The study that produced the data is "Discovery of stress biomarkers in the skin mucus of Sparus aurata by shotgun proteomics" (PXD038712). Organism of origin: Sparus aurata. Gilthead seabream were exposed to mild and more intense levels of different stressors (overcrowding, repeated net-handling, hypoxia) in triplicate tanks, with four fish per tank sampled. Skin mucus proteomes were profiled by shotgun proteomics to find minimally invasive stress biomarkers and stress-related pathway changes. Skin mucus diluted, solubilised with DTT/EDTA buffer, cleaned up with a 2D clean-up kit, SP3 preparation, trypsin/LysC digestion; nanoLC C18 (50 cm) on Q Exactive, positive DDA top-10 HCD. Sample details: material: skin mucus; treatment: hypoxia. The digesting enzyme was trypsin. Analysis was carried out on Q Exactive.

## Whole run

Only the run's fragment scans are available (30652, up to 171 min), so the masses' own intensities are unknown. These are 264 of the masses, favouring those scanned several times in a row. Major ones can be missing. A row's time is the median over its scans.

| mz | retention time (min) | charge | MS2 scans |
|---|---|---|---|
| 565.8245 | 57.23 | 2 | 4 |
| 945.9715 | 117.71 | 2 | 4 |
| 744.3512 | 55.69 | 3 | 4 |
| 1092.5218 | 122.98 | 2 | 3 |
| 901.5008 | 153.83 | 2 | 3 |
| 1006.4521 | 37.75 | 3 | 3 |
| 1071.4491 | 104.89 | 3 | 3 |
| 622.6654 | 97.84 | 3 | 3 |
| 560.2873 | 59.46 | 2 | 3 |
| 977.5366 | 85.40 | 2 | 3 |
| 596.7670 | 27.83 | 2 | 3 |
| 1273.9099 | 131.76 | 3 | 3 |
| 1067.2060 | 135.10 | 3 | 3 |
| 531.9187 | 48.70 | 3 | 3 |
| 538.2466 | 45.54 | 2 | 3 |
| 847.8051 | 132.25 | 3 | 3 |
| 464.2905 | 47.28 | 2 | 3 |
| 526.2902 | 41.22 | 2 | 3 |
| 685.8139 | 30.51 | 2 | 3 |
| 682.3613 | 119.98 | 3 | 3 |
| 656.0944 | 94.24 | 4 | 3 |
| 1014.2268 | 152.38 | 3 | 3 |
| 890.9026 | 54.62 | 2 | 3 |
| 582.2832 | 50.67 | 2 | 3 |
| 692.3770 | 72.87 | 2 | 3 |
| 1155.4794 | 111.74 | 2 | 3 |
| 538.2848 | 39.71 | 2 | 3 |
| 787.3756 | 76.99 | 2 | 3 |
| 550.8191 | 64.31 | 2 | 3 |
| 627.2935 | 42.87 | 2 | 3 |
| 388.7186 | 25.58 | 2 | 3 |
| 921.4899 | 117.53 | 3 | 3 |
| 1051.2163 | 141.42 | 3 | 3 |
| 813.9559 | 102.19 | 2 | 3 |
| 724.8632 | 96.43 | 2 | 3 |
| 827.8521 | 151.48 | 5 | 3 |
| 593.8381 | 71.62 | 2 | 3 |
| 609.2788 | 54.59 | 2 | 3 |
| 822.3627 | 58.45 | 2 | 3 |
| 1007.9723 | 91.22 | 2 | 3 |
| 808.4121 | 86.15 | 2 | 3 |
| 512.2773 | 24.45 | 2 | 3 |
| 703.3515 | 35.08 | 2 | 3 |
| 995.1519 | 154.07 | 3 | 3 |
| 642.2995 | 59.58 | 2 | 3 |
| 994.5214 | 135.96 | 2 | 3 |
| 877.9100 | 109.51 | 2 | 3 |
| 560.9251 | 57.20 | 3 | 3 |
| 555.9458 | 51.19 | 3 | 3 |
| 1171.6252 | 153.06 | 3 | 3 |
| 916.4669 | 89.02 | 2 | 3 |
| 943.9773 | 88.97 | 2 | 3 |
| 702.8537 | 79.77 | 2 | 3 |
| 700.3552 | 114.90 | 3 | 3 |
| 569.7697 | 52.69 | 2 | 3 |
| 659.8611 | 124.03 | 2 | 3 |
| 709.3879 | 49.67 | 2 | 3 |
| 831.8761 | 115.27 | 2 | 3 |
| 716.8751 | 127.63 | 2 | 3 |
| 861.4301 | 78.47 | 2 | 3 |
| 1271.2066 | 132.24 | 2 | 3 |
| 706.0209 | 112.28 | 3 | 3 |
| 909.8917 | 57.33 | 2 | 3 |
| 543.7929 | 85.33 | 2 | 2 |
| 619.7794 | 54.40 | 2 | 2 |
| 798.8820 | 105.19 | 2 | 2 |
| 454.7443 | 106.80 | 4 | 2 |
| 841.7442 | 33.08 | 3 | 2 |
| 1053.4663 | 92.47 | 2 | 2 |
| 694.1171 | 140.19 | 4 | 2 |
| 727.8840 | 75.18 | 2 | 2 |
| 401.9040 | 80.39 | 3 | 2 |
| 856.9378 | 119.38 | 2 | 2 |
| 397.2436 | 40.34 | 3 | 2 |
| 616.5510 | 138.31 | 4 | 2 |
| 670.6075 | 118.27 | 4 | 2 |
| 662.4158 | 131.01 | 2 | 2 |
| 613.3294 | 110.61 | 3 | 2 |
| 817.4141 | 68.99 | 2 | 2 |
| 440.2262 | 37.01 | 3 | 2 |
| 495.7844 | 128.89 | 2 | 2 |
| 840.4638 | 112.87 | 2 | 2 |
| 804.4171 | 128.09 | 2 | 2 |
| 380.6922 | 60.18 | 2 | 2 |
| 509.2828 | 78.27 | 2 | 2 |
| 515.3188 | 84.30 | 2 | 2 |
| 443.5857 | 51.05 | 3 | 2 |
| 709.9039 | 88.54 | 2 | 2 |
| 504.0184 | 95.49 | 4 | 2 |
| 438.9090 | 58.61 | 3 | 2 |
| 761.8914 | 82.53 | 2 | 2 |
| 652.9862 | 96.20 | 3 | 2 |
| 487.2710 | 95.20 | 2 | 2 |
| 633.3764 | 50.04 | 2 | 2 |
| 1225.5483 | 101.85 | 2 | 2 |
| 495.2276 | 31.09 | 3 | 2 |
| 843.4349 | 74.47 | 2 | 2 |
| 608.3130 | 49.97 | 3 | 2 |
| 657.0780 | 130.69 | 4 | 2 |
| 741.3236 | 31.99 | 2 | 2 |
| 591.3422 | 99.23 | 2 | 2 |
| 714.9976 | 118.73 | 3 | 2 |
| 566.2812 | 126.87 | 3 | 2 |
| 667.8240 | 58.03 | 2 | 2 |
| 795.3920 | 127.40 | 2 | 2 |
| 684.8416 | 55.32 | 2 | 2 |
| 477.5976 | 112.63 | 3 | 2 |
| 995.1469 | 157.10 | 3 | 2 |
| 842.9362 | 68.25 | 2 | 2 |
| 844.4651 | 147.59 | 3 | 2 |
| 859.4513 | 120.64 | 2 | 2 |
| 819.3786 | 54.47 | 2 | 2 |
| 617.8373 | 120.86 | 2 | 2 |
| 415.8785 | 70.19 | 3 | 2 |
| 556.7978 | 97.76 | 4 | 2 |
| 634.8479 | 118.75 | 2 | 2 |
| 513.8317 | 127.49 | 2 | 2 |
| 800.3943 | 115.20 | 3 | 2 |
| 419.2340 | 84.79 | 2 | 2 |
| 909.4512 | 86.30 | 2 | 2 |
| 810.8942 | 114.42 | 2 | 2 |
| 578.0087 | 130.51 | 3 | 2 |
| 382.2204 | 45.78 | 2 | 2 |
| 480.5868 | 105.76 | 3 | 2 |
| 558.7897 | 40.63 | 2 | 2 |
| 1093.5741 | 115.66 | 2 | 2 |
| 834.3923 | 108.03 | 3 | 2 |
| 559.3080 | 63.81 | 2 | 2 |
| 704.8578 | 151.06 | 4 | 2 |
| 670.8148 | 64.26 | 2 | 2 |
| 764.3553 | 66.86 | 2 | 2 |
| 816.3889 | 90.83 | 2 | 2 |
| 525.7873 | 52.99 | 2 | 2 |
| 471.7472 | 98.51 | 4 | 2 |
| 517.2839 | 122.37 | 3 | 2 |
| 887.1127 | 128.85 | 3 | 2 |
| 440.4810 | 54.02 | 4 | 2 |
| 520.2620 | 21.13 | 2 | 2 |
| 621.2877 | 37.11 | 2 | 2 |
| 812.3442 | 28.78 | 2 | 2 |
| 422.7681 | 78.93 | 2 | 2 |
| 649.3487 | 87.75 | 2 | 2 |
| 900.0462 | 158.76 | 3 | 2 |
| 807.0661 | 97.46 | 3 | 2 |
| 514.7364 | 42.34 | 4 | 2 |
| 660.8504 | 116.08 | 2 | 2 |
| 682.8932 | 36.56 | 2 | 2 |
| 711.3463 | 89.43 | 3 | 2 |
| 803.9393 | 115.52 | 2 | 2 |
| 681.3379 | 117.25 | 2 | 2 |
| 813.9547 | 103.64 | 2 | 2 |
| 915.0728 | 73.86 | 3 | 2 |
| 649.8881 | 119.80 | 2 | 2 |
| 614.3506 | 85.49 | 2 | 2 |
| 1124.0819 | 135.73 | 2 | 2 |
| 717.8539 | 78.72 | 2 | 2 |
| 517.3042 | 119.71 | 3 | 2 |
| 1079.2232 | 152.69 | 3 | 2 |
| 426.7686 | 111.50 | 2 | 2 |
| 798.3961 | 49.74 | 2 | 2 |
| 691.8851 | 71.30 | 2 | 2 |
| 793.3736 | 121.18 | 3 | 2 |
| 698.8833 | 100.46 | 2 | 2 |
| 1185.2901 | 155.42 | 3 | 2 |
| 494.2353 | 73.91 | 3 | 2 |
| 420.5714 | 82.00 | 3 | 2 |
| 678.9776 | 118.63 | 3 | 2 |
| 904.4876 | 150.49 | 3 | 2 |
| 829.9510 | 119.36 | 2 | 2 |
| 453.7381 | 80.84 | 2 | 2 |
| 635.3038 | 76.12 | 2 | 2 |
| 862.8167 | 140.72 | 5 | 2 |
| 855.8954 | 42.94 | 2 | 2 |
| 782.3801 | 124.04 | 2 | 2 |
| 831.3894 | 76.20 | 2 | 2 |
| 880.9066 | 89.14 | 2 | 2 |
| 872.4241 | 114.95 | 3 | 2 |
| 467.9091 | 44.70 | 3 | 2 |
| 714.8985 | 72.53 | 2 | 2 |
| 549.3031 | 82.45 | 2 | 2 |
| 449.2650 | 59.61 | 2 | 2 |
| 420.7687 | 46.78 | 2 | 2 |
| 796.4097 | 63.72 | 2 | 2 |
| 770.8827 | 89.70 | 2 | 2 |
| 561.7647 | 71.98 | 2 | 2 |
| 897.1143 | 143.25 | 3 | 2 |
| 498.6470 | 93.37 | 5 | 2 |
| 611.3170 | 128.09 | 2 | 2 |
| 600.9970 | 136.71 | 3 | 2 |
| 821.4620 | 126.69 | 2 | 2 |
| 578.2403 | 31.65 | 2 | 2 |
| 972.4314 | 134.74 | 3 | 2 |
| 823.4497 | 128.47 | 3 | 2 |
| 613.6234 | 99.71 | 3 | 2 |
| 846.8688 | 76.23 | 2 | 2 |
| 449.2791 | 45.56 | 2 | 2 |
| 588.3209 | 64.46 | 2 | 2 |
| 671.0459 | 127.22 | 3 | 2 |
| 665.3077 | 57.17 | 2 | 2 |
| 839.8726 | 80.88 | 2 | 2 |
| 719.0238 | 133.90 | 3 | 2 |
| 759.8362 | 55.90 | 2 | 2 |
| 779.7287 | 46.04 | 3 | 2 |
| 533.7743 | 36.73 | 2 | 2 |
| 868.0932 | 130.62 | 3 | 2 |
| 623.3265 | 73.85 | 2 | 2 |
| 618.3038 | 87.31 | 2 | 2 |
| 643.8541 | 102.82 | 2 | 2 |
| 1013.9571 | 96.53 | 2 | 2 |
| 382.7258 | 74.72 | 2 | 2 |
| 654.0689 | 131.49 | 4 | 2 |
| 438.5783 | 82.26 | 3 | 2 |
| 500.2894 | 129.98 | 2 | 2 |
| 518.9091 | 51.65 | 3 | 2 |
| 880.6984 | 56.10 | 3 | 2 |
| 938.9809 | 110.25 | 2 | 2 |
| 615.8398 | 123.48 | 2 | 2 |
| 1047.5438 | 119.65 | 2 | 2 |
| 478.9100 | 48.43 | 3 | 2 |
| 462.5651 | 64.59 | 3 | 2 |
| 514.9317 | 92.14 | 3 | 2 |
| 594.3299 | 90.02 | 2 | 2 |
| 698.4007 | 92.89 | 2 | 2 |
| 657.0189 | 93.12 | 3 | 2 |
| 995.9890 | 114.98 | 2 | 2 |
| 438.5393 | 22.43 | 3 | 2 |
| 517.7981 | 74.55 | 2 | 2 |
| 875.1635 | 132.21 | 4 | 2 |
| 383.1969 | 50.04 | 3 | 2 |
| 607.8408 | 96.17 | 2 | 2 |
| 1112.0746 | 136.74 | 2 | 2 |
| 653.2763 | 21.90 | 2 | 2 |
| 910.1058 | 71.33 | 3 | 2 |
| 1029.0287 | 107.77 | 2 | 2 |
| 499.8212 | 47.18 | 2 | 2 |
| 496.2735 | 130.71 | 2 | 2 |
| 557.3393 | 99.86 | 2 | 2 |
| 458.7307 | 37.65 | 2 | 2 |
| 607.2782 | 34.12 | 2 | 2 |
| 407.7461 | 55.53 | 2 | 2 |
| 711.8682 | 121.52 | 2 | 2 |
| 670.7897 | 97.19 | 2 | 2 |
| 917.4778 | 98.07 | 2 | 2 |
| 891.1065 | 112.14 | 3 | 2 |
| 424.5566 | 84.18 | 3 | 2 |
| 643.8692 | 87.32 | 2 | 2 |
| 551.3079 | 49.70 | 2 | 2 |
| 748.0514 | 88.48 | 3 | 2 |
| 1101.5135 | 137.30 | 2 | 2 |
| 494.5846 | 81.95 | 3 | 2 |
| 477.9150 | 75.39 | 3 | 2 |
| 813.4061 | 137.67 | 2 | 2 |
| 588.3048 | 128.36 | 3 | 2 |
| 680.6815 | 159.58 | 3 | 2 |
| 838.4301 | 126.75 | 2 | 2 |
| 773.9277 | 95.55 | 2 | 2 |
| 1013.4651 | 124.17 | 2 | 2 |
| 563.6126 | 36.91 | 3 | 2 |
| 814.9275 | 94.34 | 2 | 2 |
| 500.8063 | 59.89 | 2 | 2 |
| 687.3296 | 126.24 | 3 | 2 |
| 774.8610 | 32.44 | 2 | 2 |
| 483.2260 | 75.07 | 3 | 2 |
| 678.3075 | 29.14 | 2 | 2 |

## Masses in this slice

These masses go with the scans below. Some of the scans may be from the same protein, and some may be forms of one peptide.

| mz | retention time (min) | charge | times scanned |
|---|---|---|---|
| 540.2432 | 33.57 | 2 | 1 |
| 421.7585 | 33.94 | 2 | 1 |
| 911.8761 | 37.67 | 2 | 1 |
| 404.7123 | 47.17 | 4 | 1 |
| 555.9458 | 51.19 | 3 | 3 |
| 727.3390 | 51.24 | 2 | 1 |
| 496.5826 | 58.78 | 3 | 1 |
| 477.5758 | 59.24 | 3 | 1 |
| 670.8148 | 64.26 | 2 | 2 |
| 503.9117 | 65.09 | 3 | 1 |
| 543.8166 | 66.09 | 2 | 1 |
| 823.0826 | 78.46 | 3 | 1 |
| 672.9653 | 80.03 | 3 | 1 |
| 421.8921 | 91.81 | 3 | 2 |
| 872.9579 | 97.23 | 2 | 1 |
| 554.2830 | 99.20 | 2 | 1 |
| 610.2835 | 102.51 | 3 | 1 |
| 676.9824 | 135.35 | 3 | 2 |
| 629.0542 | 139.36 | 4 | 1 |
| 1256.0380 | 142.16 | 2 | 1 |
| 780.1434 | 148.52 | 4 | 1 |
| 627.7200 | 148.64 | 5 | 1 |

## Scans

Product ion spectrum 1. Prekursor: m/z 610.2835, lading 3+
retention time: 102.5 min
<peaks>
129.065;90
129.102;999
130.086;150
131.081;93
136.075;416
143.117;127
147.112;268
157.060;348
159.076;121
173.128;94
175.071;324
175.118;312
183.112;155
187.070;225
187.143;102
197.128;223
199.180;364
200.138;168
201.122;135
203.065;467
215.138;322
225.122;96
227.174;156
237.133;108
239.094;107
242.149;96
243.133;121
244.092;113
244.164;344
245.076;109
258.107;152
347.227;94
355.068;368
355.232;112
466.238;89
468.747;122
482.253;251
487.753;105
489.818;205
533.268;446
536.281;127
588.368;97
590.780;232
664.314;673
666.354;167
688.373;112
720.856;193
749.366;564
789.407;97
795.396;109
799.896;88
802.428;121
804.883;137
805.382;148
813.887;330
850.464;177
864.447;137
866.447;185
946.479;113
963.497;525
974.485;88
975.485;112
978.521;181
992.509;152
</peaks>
Candidates, best first:
1) SDEGLFDESFIEERR	confident, 99%
Source protein: Sorting nexin 12 (SNX12, A0A671VAL4)
Identified fragments: a2 (175.071), y1 (175.118), b2 (203.065), y7^2 (468.747), y8^2 (533.268), y9^2 (590.780), y10^2 (664.314), y11^2 (720.856), y12^2 (749.366), y13-H2O^2 (804.883), y13-NH3^2 (805.382), y13^2 (813.887)

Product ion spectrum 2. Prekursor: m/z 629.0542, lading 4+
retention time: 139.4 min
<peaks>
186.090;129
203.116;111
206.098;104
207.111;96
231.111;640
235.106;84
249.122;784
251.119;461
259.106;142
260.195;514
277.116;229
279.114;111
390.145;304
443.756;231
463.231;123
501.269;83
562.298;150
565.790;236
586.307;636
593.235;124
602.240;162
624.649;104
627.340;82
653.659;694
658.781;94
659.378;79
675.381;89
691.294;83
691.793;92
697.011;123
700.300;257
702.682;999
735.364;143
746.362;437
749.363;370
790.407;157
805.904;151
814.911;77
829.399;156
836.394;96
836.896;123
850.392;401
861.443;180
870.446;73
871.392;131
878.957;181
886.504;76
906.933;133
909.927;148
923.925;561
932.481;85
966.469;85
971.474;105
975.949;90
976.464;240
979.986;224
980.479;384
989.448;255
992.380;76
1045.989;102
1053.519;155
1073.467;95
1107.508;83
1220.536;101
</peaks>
Candidates, best first:
1) EFMFSDLRELDEDNIRNELK	confident, 99%
Source protein: Coactosin-like protein (COTL1, A0A671UQZ4)
Identified fragments: int FS-CO (207.111), int FS (235.106), a2 (249.122), int FM-CO (251.119), b2-H2O (259.106), y2 (260.195), b2 (277.116), int FM (279.114), b3-H2O (390.145), y7^2 (443.756), y8^2 (501.269), y9^2 (565.790), y14^3 (586.307), y15^3 (624.649), y16^3 (653.659), y5 (659.378), y17^3 (702.682), y12-H2O^2 (735.364), y18^3 (746.362), y14-NH3^2 (870.446), y14^2 (878.957), y7 (886.504), y16-NH3^2 (971.474), y16^2 (979.986), y16^2+i (980.479), y17^2 (1053.519)

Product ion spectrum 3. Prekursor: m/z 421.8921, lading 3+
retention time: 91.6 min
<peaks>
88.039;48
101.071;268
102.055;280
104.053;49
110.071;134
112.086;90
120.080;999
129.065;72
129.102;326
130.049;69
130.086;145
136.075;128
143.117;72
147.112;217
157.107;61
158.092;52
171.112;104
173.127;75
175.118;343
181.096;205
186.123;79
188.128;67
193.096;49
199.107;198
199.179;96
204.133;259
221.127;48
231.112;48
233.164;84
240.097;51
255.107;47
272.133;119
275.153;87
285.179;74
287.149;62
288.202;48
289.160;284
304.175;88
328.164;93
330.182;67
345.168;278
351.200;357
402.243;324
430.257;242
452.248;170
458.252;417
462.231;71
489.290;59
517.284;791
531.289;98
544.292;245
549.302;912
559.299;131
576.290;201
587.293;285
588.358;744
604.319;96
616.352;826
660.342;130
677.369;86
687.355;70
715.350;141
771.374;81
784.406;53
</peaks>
Candidates, best first:
1) RMGLEQFINR	confident, 99%
Source protein: Sorting nexin 12 (SNX12, A0A671VAL4)
Identified fragments: imm(Q) (101.071), imm(E) (102.055), imm(M) (104.053), imm(R-NH3) (112.086), imm(F) (120.080), y1-H2O (157.107), y1-NH3 (158.092), y1 (175.118), y2-NH3 (272.133), y2 (289.160), b3 (345.168), y3 (402.243), a4 (430.257), b4 (458.252), a5 (559.299), b5 (587.293), y5-NH3 (660.342), y5 (677.369), a6 (687.355), b6 (715.350)
Looks chimeric with: RFVNVVPTFGK (3+), giving y1 (147.112), y2 (204.133), b2 (304.175), y3 (351.200), y4 (452.248), b4 (517.284), y5 (549.302), b5 (616.352)

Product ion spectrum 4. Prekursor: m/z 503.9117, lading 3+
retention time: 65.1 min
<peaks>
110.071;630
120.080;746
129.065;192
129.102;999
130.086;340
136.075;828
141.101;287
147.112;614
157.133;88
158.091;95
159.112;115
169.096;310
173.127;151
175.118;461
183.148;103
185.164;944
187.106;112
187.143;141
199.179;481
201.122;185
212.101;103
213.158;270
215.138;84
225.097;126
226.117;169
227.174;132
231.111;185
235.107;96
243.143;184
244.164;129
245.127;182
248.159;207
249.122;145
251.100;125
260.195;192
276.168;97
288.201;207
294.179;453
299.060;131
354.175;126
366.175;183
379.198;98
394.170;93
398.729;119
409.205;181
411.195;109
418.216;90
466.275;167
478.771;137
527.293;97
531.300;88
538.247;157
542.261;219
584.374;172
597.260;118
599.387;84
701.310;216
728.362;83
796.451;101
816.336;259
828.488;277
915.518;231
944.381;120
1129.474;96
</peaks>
Candidates, best first:
1) IVPAGQGADYEDFK	confident, 99%
Source protein: Coactosin-like protein (COTL1, A0A671UQZ4)
Identified fragments: imm(F) (120.080), y1-H2O (129.102), y1-NH3 (130.086), imm(Y) (136.075), y1 (147.112), a2 (185.164), b2 (213.158), int PAG (226.117), y2-H2O (276.168), y2 (294.179), int PAGQ (354.175), y3 (409.205), int PAGQG (411.195), y4 (538.247), y5 (701.310), y6 (816.336), y10 (1129.474)

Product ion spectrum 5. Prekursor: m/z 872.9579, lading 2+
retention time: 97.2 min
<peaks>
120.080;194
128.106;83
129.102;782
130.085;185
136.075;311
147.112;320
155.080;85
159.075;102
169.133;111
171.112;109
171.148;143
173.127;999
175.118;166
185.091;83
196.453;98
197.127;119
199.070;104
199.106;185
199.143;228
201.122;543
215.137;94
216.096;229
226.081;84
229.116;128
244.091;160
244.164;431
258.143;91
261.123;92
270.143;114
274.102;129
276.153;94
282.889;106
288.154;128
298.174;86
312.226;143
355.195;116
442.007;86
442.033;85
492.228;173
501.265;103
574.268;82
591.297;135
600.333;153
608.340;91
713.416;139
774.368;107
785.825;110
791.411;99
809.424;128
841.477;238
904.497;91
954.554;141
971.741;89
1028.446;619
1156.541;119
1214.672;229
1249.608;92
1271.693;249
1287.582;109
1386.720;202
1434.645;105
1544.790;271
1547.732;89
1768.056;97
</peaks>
Candidates, best first:
1) TVSADGPYLQIVEQPK	confident, 99%
Source protein: Nuclear factor kappa B subunit 1 (NFKB1, A0A671UFB7)
Identified fragments: y1-H2O (129.102), y1-NH3 (130.085), imm(Y) (136.075), y1 (147.112), int GP (155.080), int SA (159.075), a2 (173.127), b2 (201.122), int VE (229.116), int ADG (244.091), y2 (244.164), int VSA (258.143), int PY (261.123), b3-H2O (270.143), int SAD (274.102), b3 (288.154), y3-NH3 (355.195), y4 (501.265), y5 (600.333), y6 (713.416), y7 (841.477), y8 (954.554), y10 (1214.672), y11 (1271.693), y12 (1386.720), y14 (1544.790)

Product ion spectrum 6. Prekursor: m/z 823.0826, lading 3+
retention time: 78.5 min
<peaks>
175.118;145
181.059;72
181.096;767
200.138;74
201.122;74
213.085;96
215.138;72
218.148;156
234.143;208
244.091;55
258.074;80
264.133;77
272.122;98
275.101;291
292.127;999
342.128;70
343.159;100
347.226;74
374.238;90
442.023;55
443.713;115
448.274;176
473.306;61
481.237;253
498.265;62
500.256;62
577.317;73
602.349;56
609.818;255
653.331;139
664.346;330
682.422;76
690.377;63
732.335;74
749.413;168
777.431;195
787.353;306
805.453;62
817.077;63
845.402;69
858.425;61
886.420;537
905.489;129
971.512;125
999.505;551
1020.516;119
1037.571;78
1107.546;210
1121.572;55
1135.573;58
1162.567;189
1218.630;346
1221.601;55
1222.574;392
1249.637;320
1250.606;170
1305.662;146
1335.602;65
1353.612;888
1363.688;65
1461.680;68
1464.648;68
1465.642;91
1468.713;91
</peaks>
Candidates, best first:
1) TSRPESEVIYSPDEKFEVGVAK	confident, 99%
Source protein: Transketolase (TKTL2, A0A671UQV0)
Identified fragments: y2-H2O (200.138), y2-NH3 (201.122), y2 (218.148), int PDE (342.128), y4 (374.238), b8^2 (443.713), y5 (473.306), b9^2 (500.256), y6 (602.349), y11^2 (609.818), y12^2 (653.331), y7 (749.413), b7 (787.353), p-H2O^3 (817.077), a8 (858.425), b8 (886.420), a9 (971.512), b9 (999.505), y10 (1121.572), b10 (1162.567), y11 (1218.630), y12 (1305.662), b13 (1461.680), y13 (1468.713)
Looks chimeric with: YQMDSDQLSETLSK (2+), giving y2 (234.143), b2 (292.127), y3 (347.226), y4 (448.274), y5 (577.317), y6 (664.346), y7 (777.431), y8 (905.489), y9 (1020.516), y10 (1107.546), y11 (1222.574), y12 (1353.612)

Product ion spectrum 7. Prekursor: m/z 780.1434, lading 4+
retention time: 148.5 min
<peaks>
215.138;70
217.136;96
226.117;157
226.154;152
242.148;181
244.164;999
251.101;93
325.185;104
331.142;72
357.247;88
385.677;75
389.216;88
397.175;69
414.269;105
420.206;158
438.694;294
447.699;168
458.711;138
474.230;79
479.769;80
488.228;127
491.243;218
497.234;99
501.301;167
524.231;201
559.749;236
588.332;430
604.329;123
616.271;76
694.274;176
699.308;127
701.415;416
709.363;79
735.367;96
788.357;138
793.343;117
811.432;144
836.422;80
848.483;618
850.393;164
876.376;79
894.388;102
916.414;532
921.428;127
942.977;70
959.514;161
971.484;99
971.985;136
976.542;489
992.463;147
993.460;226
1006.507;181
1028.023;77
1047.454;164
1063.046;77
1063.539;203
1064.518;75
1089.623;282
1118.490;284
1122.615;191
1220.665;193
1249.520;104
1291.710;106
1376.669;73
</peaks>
Candidates, best first:
1) (-17.03)-QSDKDHVTVIGAGVTLHEALAAADMLASEGK	confident, 99%
Source protein: Transketolase (TKTL2, A0A671UQV0)
Identified fragments: int IGA (242.148), b7^2 (397.175), y4 (420.206), b8-H2O^2 (438.694), b8^2 (447.699), b9-H2O^2 (488.228), y5 (491.243), b9^2 (497.234), y6 (604.329), b6 (694.274), b21^3 (709.363), y7 (735.367), b7 (793.343), y8 (850.393), b8-H2O (876.376), b8 (894.388), y9 (921.428), b19^2 (971.484), b19^2+i (971.985), y10 (992.463), b9 (993.460), y21^2 (1006.507), b20^2 (1028.023), y22^2 (1063.046), b21^2 (1063.539), y14 (1376.669)

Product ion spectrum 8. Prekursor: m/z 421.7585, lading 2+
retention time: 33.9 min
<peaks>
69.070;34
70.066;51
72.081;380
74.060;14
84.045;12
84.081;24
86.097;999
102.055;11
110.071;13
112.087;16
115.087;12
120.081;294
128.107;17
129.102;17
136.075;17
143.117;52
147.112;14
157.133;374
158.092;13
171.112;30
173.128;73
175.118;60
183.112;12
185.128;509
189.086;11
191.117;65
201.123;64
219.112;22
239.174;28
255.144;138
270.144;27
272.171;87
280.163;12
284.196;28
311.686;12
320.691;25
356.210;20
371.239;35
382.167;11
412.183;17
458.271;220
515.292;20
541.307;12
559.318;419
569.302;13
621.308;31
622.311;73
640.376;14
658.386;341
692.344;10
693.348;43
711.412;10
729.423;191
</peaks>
Candidates, best first:
1) IAVTSVPR	confident, 99%
Source protein: Transketolase (TKTL2, A0A671UQV0)
Identified fragments: imm(P) (70.066), imm(V) (72.081), imm(T) (74.060), imm(L/I) (86.097), imm(R-NH3) (112.087), int AV-CO (143.117), a2 (157.133), y1-NH3 (158.092), int AV (171.112), int VT-CO (173.128), y1 (175.118), int VT-H2O (183.112), b2 (185.128), int TS (189.086), int VT (201.123), y2-NH3 (255.144), y2 (272.171), y5^2 (280.163), b3 (284.196), y6-H2O^2 (320.691), y7-H2O^2 (356.210), y3 (371.239), y4 (458.271), y5-H2O (541.307), y5 (559.318), y6-H2O (640.376), y6 (658.386), y7-H2O (711.412), y7 (729.423)

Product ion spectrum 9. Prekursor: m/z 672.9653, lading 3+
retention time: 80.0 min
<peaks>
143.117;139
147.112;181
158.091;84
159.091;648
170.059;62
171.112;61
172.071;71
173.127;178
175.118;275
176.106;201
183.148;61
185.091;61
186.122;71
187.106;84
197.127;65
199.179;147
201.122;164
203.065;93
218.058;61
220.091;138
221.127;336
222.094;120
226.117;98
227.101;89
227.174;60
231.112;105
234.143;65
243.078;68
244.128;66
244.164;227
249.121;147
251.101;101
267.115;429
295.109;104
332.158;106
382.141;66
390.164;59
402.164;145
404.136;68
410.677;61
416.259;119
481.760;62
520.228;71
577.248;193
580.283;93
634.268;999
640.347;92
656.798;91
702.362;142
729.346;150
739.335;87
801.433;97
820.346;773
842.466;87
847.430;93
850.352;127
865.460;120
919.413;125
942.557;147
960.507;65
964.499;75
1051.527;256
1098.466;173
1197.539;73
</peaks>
Candidates, best first:
1) FTTFDKDQDVWGGNC(+57.02)AR	fairly confident, 90%
Source protein: Microfibril-associated glycoprotein 4-like (LOC115578174, A0A671WQ34)
Identified fragments: y1-NH3 (158.091), imm(W) (159.091), int GN (172.071), y1 (175.118), a2 (221.127), b2-H2O (231.112), int DK (244.128), b2 (249.121), b3-H2O (332.158), y7-NH3^2 (402.164), y7^2 (410.677), y4 (520.228), y5 (577.248), y6 (634.268), y7 (820.346), y8 (919.413), b9 (1098.466), b10 (1197.539)

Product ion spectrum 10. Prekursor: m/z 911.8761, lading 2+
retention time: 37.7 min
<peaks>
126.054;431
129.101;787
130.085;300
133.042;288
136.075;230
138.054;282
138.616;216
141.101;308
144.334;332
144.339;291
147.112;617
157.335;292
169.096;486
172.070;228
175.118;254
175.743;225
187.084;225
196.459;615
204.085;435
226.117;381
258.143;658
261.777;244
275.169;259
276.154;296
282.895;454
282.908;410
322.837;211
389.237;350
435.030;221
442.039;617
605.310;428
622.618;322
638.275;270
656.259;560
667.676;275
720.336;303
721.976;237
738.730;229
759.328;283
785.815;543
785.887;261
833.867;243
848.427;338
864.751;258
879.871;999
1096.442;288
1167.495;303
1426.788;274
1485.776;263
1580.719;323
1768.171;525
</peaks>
Candidates, best first:
1) PAGNSNDAGGM(+15.99)DDTDLEK	confident, 99%
Source protein: Vasodilator-stimulated phosphoprotein (vaspb, A0A671V2Q8)
Identified fragments: y1-H2O (129.101), y1-NH3 (130.085), a2 (141.101), y1 (147.112), b2 (169.096), b3 (226.117), y2-H2O (258.143), y2 (276.154), y3 (389.237), y5 (605.310), b7 (656.259), y6 (720.336), p-CH4SO^2 (879.871), y10 (1096.442)

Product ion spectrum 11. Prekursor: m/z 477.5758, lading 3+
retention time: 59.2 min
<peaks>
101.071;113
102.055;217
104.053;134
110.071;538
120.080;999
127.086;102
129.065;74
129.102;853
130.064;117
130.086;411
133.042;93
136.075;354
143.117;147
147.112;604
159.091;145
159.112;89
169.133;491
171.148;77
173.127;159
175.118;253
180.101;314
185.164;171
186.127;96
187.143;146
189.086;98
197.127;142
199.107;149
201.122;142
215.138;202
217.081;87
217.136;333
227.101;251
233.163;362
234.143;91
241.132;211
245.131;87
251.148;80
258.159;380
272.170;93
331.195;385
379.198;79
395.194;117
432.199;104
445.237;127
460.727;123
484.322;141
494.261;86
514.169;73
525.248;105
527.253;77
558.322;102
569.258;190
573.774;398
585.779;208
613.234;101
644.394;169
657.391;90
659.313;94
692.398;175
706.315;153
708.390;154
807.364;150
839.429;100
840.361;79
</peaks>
Candidates, best first:
1) LFSEC(+57.02)HVINPSK	confident, 99%
Source protein: RBR-type E3 ubiquitin transferase (ARIH1, A0A671V684)
Identified fragments: imm(E) (102.055), imm(H) (110.071), imm(F) (120.080), y1-H2O (129.102), y1-NH3 (130.086), imm(C(cam)) (133.042), y1 (147.112), a2 (233.163), y2 (234.143), y3 (331.195), y4 (445.237), int SEC(+57.02)H (514.169), y5 (558.322), y10^2 (585.779), y6 (657.391), y11^2 (659.313)

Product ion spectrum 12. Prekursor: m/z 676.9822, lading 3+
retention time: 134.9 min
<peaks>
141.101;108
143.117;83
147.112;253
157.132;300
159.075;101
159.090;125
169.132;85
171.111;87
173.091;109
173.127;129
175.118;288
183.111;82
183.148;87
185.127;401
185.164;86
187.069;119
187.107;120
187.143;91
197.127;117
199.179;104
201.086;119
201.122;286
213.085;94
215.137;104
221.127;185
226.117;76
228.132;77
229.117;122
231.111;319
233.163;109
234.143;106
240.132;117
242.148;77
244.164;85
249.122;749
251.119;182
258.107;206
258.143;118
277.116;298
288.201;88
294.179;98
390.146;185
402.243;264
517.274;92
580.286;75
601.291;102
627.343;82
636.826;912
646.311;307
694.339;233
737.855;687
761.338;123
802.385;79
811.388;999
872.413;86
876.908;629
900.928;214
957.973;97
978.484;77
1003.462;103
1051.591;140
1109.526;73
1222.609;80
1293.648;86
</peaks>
Compared with scan 2, the neutral mass is about 484.26 Da lighter. Recurring here: that scan's b2. Shifted by that mass, divided by the ion's charge: scan 2's y5 to 175.118 (y1 here), y7 to 402.243 (y3 here), y14^2 to 636.826 (y10^2 here), y16^2 to 737.855 (y12^2 here), y17^2 to 811.388 (y13^2 here).
Candidates, best first:
1) EFMFSDLRELDEDNIR	confident, 99%
Source protein: Coactosin-like protein (COTL1, A0A671UQZ4)
Identified fragments: y1 (175.118), int DL-CO (201.122), int NI (228.132), int DL (229.117), a2 (249.122), b2 (277.116), y2 (288.201), b3-H2O (390.146), y3 (402.243), y4 (517.274), y9^2 (580.286), y10^2 (636.826), y5 (646.311), y11^2 (694.339), y12^2 (737.855), y6 (761.338), y13-H2O^2 (802.385), y13^2 (811.388), y14^2 (876.908), y8 (1003.462)

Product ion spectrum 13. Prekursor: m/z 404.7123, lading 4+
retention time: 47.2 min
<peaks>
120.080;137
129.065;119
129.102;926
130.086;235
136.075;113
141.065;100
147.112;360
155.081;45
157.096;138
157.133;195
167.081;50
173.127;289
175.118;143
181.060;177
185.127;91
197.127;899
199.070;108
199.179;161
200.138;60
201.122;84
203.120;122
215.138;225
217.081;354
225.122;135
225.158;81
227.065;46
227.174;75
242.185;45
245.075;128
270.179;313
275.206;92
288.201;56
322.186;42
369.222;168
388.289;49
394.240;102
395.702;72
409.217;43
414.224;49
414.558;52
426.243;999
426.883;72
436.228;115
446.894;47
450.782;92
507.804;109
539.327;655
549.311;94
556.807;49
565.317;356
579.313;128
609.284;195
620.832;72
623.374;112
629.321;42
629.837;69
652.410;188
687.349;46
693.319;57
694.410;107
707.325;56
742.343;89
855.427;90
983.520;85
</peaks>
Candidates, best first:
1) ELDEDNIRNELKK	confident, 99%
Source protein: Coactosin-like protein (COTL1, A0A671UQZ4)
Identified fragments: y1-H2O (129.102), y1-NH3 (130.086), y1 (147.112), a2 (215.138), b2-H2O (225.122), y2 (275.206), y3 (388.289), y6^2 (394.240), y7^2 (450.782), y8^2 (507.804), y9-NH3^2 (556.807), y9^2 (565.317), y10-H2O^2 (620.832), y10^2 (629.837), y11^2 (687.349)
Looks chimeric with: GVILGPPR (2+), giving b2 (157.096), y1 (175.118), b3 (270.179), y3 (369.222), y4 (426.243), y5 (539.327), y6 (652.410)

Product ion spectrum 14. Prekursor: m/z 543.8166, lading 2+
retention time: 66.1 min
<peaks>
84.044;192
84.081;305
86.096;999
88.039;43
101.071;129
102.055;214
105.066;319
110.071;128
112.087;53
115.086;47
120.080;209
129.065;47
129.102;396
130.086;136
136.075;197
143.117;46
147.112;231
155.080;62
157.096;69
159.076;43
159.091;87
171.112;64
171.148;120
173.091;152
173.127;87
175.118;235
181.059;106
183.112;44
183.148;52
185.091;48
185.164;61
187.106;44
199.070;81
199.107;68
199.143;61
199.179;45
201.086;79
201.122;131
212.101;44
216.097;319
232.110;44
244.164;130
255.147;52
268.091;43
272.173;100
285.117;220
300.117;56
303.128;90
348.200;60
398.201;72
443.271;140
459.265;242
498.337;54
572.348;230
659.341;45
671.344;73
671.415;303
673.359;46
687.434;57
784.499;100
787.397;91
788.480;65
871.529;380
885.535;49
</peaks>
Candidates, best first:
1) SQSIVLGLNR	confident, 99%
Source protein: Glutathione synthetase (GSS, A0A671UDV2)
Identified fragments: imm(Q-NH3) (84.044), imm(L/I) (86.096), imm(Q) (101.071), imm(R-NH3) (112.087), y1 (175.118), b2-NH3 (199.070), b2 (216.097), b3-H2O (285.117), b3 (303.128), b4-H2O (398.201), y4 (459.265), y5 (572.348), y6 (671.415), y7 (784.499), y8 (871.529)

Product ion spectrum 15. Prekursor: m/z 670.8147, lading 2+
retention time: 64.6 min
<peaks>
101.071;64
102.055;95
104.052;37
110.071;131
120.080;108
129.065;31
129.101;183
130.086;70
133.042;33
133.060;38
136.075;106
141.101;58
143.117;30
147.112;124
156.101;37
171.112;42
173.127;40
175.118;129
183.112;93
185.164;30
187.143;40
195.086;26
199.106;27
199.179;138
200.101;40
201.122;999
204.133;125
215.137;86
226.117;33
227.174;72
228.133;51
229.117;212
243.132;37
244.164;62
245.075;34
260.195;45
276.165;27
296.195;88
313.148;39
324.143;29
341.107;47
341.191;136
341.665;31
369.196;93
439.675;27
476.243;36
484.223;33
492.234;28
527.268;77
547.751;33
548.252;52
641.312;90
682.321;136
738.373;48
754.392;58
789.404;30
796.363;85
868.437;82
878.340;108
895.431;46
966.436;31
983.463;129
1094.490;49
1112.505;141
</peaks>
Candidates, best first:
1) DIEDNLNWHGK	confident, 99%
Source protein: Transketolase (TKTL2, A0A671UQV0)
Identified fragments: imm(E) (102.055), imm(H) (110.071), y1-H2O (129.101), y1-NH3 (130.086), y1 (147.112), int HG (195.086), a2 (201.122), y2 (204.133), int IE-CO (215.137), int NL (228.133), b2 (229.117), int IE (243.132), int ED (245.075), int WH (324.143), y3 (341.191), y8^2 (492.234), y4 (527.268), y9-H2O^2 (547.751), y5 (641.312), y6 (754.392), y7 (868.437), y8-NH3 (966.436), y8 (983.463), y9-H2O (1094.490), y9 (1112.505)

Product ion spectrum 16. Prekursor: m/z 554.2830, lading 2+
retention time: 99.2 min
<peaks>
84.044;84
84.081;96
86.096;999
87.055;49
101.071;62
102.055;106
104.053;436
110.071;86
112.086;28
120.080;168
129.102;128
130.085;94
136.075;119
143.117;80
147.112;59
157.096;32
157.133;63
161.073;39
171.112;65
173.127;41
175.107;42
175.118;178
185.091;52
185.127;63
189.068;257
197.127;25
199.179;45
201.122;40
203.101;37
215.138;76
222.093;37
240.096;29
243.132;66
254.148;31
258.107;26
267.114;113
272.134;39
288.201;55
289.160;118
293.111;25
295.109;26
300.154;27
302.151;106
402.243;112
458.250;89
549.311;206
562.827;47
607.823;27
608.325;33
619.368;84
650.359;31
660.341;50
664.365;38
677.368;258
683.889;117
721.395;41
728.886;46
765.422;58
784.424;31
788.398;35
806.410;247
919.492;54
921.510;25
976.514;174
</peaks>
Against scan 3, the neutral mass is about 156.10 Da lighter. Shared peaks include that scan's y1, y2, y3 and y5. Shifted by that mass: scan 3's b3 to 189.068 (b2 here), b4 to 302.151 (b3 here).
Candidates, best first:
1) MGLEQFINR	confident, 99%
Source protein: Sorting nexin 12 (SNX12, A0A671VAL4)
Identified fragments: imm(E-H2O) (84.044), imm(L/I) (86.096), imm(N) (87.055), imm(Q) (101.071), imm(E) (102.055), imm(M) (104.053), imm(R-NH3) (112.086), imm(F) (120.080), int GL-CO (143.117), a2 (161.073), int GL (171.112), y1 (175.118), b2 (189.068), int LE-CO (215.138), int EQ-H2O (240.096), int LE (243.132), int EQ (258.107), y2-NH3 (272.134), y2 (289.160), int GLE (300.154), b3 (302.151), y3 (402.243), y4 (549.311), y5-NH3 (660.341), y5 (677.368), y6-H2O (788.398), y6 (806.410), y7 (919.492), y8 (976.514)

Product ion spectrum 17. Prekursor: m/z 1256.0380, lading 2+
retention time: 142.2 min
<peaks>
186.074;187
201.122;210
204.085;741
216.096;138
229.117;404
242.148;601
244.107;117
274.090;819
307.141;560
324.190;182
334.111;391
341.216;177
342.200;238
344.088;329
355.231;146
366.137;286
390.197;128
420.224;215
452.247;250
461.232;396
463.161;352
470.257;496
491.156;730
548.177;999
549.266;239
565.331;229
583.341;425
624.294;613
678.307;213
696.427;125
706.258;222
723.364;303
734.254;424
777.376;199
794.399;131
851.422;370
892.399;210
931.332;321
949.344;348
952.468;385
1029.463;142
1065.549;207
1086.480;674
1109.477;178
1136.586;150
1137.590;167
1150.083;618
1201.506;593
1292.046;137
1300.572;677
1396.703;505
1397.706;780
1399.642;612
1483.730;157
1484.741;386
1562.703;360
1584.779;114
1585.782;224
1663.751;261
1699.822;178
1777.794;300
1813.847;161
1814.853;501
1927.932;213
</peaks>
Candidates, best first:
1) C(+39.99)EAFGWNTYVVDGHDVEELC(+57.02)K	leaning, 70%
2) none of these	doubtful, 30%
Source protein: Transketolase (TKTL2, A0A671UQV0), if the peptide is right
Identified fragments: y2 (307.141), b3 (344.088), y3 (420.224), a4 (463.161), b4 (491.156), b5 (548.177), y4 (549.266), y5 (678.307), a6 (706.258), b6 (734.254), y6 (777.376), y7 (892.399), b8-H2O (931.332), b8 (949.344), y8 (1029.463), y9 (1086.480), y10 (1201.506), y11 (1300.572), y12 (1399.642), y13 (1562.703), y14 (1663.751), y15 (1777.794)

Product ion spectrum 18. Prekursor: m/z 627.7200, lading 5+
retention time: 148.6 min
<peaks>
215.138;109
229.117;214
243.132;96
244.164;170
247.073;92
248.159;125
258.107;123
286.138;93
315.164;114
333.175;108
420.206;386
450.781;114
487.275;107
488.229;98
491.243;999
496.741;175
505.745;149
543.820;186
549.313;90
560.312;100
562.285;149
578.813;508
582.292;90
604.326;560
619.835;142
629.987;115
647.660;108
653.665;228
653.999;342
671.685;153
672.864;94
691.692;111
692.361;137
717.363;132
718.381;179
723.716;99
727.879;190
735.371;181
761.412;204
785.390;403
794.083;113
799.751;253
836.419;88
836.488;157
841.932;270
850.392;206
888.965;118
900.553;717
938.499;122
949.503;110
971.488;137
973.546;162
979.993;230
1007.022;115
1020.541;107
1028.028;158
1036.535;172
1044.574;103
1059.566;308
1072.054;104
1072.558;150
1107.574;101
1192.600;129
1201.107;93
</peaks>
Compared with scan 7, this peptide measures about 17.02 Da heavier. The peaks in common include that scan's y4, y5, y6, y7 and y8. Shifted by that mass, divided by the ion's charge: that scan's b9^2 to 505.745, b19^2 to 979.993, b20^2 to 1036.535, b21^2 to 1072.054.
Candidates, best first:
1) QSDKDHVTVIGAGVTLHEALAAADMLASEGK	fairly confident, 90%
Source protein: Transketolase (TKTL2, A0A671UQV0)
Identified fragments: int AAD (258.107), y3-H2O (315.164), y3 (333.175), y4 (420.206), y5 (491.243), y10^2 (496.741), b9^2 (505.745), b10^2 (562.285), y6 (604.326), b18^3 (629.987), b19^3 (653.665), b19^3+i (653.999), y7 (735.371), y8 (850.392), b19-NH3^2 (971.488), b19^2 (979.993), b20-NH3^2 (1028.028), b20^2 (1036.535), b21^2 (1072.054), b21^2+i (1072.558), b22^2 (1107.574)

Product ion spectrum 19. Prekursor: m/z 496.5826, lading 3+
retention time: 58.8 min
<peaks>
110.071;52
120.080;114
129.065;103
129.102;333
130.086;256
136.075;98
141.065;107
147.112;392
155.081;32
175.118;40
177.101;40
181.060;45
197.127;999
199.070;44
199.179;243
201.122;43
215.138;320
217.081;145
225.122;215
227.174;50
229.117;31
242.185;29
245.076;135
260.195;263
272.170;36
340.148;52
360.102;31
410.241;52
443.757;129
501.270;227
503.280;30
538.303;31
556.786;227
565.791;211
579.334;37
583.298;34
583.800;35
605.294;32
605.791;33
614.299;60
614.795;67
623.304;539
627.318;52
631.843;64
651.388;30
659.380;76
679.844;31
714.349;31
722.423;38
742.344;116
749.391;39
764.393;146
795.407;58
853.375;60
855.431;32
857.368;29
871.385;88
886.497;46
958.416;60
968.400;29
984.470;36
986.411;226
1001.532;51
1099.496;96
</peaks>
Relative to scan 13, the neutral mass is about 128.09 Da lighter. Recurring here: that scan's y1. Shifted by that mass, divided by the ion's charge: scan 13's y3 to 260.195 (y2 here), y8^2 to 443.757 (y7^2 here), y9^2 to 501.270 (y8^2 here), y10^2 to 565.791 (y9^2 here), y11^2 to 623.304 (y10^2 here).
Candidates, best first:
1) ELDEDNIRNELK	confident, 99%
Source protein: Coactosin-like protein (COTL1, A0A671UQZ4)
Identified fragments: y1-H2O (129.102), y1-NH3 (130.086), y1 (147.112), int LD-CO (201.122), a2 (215.138), int DE-CO (217.081), b2-H2O (225.122), int LD (229.117), y2-H2O (242.185), int DE (245.076), y2 (260.195), b3-H2O (340.148), int DED (360.102), y7^2 (443.757), y8^2 (501.270), y4 (503.280), y9-H2O^2 (556.786), y9^2 (565.791), y10-H2O^2 (614.299), y10-NH3^2 (614.795), y10^2 (623.304), y5 (659.380), y11^2 (679.844), y8 (1001.532), b9 (1099.496)

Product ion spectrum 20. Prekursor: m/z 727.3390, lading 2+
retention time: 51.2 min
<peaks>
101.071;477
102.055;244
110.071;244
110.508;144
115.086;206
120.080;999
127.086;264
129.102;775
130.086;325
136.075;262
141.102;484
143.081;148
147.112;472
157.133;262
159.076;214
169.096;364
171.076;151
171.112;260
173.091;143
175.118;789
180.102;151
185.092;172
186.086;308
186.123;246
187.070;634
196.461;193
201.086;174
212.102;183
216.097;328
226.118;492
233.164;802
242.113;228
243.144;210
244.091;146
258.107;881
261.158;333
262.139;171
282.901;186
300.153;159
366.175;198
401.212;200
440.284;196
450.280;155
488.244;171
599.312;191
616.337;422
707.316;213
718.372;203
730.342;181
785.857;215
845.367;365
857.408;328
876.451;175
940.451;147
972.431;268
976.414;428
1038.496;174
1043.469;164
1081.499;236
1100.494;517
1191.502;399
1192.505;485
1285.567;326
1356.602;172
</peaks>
Candidates, best first:
1) PAGQGADYEDFKR	confident, 99%
Source protein: Coactosin-like protein (COTL1, A0A671UQZ4)
Identified fragments: imm(Q) (101.071), imm(E) (102.055), imm(F) (120.080), imm(Y) (136.075), a2 (141.102), b2 (169.096), y1 (175.118), b3 (226.118), int GAD (244.091), y3 (450.280), y6 (857.408), y7 (972.431), y8 (1043.469), y9 (1100.494), y11 (1285.567), y12 (1356.602)

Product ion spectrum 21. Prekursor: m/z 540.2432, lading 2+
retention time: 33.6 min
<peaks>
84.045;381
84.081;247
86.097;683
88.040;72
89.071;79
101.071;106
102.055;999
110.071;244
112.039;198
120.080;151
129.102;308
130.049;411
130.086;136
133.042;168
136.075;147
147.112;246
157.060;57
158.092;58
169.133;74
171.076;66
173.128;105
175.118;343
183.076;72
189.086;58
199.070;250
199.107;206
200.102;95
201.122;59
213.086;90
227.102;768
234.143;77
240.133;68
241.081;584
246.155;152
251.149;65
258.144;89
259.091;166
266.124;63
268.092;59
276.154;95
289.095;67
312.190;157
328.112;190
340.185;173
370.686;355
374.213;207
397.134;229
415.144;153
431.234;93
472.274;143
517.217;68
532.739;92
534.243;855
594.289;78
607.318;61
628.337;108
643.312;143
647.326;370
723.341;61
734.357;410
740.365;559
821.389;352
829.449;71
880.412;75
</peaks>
Candidates, best first:
1) (+42.01)-SESSIC(+57.02)QAR	confident, 99%
Source protein: Vasodilator-stimulated phosphoprotein (vaspb, A0A671V2Q8)
Identified fragments: imm(E-H2O) (84.045), imm(L/I) (86.097), imm(Q) (101.071), a1 (102.055), b1 (130.049), imm(C(cam)) (133.042), y1-NH3 (158.092), int SI-CO (173.128), y1 (175.118), int QA (200.102), int SI (201.122), b2-H2O (241.081), y2 (246.155), b2 (259.091), int C(+57.02)Q (289.095), b3-H2O (328.112), y3 (374.213), b4-H2O (415.144), y4-NH3 (517.217), y4 (534.243), y5 (647.326), y6 (734.357), y7 (821.389)

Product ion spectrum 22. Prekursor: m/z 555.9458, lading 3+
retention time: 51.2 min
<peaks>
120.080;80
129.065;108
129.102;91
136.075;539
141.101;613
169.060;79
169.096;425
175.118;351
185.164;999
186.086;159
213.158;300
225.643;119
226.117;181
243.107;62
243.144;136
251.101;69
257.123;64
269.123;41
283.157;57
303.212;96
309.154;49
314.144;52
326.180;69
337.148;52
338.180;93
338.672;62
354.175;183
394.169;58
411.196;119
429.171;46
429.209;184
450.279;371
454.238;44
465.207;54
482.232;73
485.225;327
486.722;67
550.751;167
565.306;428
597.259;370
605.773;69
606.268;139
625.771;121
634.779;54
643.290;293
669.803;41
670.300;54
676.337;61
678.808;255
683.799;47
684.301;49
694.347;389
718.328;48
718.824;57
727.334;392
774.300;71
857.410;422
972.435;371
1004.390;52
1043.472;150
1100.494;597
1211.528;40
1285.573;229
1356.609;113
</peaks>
Relative to scan 4, the neutral mass is about 156.10 Da heavier. The peaks in common include scan 4's b2. Moved by the same mass: scan 4's y1 to 303.212 (y2 here), y2 to 450.279 (y3 here), y3 to 565.306 (y4 here), y4 to 694.347 (y5 here), y5 to 857.410 (y6 here).
Candidates, best first:
1) IVPAGQGADYEDFKR	confident, 99%
Source protein: Coactosin-like protein (COTL1, A0A671UQZ4)
Identified fragments: imm(F) (120.080), int AG (129.065), imm(Y) (136.075), int PA-CO (141.101), int PA (169.096), y1 (175.118), a2 (185.164), int GQ (186.086), b2 (213.158), y3^2 (225.643), int PAG (226.117), int GQG (243.107), int AGQ (257.123), y4^2 (283.157), y2 (303.212), int AGQG (314.144), y5-H2O^2 (338.672), int PAGQ (354.175), int PAGQG (411.196), y6^2 (429.209), y3 (450.279), int PAGQGA (482.232), y13^3 (485.225), y7^2 (486.722), y9^2 (550.751), y4 (565.306), y10-H2O^2 (605.773), y10-NH3^2 (606.268), y11-NH3^2 (634.779), y11^2 (643.290), y12-H2O^2 (669.803), y12-NH3^2 (670.300), y5-H2O (676.337), y12^2 (678.808), y5 (694.347), y13-H2O^2 (718.328), y13-NH3^2 (718.824), y13^2 (727.334), y6 (857.410), y7 (972.435), y8 (1043.472), y9 (1100.494), y10-NH3 (1211.528), y11 (1285.573), y12 (1356.609)

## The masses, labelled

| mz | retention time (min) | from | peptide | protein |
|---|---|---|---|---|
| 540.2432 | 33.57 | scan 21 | (+42.01)-SESSIC(+57.02)QAR | vaspb |
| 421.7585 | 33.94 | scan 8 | IAVTSVPR | TKTL2 |
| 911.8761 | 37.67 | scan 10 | PAGNSNDAGGM(+15.99)DDTDLEK | vaspb |
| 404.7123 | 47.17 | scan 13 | ELDEDNIRNELKK | COTL1 |
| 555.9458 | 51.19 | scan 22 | IVPAGQGADYEDFKR | COTL1 |
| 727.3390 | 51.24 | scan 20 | PAGQGADYEDFKR | COTL1 |
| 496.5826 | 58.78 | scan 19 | ELDEDNIRNELK | COTL1 |
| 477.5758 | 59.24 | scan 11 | LFSEC(+57.02)HVINPSK | ARIH1 |
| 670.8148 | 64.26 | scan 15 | DIEDNLNWHGK | TKTL2 |
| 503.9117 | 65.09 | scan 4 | IVPAGQGADYEDFK | COTL1 |
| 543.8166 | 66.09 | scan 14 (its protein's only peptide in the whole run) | SQSIVLGLNR | GSS (rests on one peptide) |
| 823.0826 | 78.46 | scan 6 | TSRPESEVIYSPDEKFEVGVAK | TKTL2 |
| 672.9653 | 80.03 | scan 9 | FTTFDKDQDVWGGNC(+57.02)AR | Microfibril-associated glycoprotein 4-like (A0A671WQ34) |
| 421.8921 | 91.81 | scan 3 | RMGLEQFINR | SNX12 |
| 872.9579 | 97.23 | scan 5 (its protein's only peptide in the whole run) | TVSADGPYLQIVEQPK | NFKB1 (rests on one peptide) |
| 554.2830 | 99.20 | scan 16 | MGLEQFINR | SNX12 |
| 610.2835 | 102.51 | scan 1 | SDEGLFDESFIEERR | SNX12 |
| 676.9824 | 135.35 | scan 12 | EFMFSDLRELDEDNIR | COTL1 |
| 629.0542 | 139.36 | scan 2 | EFMFSDLRELDEDNIRNELK | COTL1 |
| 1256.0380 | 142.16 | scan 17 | C(+39.99)EAFGWNTYVVDGHDVEELC(+57.02)K (uncertain) | TKTL2, if the peptide is right |
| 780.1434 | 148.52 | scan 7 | (-17.03)-QSDKDHVTVIGAGVTLHEALAAADMLASEGK | TKTL2 |
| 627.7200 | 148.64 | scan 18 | QSDKDHVTVIGAGVTLHEALAAADMLASEGK | TKTL2 |

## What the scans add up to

- Scans 1, 3 and 16: 3 peptides of Sorting nexin 12 (SNX12, A0A671VAL4). These scans cover residues 104-127 of its 160 residues.
- Scans 2, 4, 12, 13, 19, 20 and 22: 7 peptides of Coactosin-like protein (COTL1, A0A671UQZ4). These scans cover residues 36-50 and 111-131 of its 142 residues.
- Scans 6, 7, 8, 15 and 18: 4 peptides of Transketolase (TKTL2, A0A671UQV0). These scans cover residues 253-263, 476-497, 501-531 and 591-598 of its 626 residues. Scan 17 may belong here too.
- Scans 10 and 21: 2 peptides of Vasodilator-stimulated phosphoprotein (vaspb, A0A671V2Q8). These scans cover residues 2-10 and 376-393 of its 426 residues.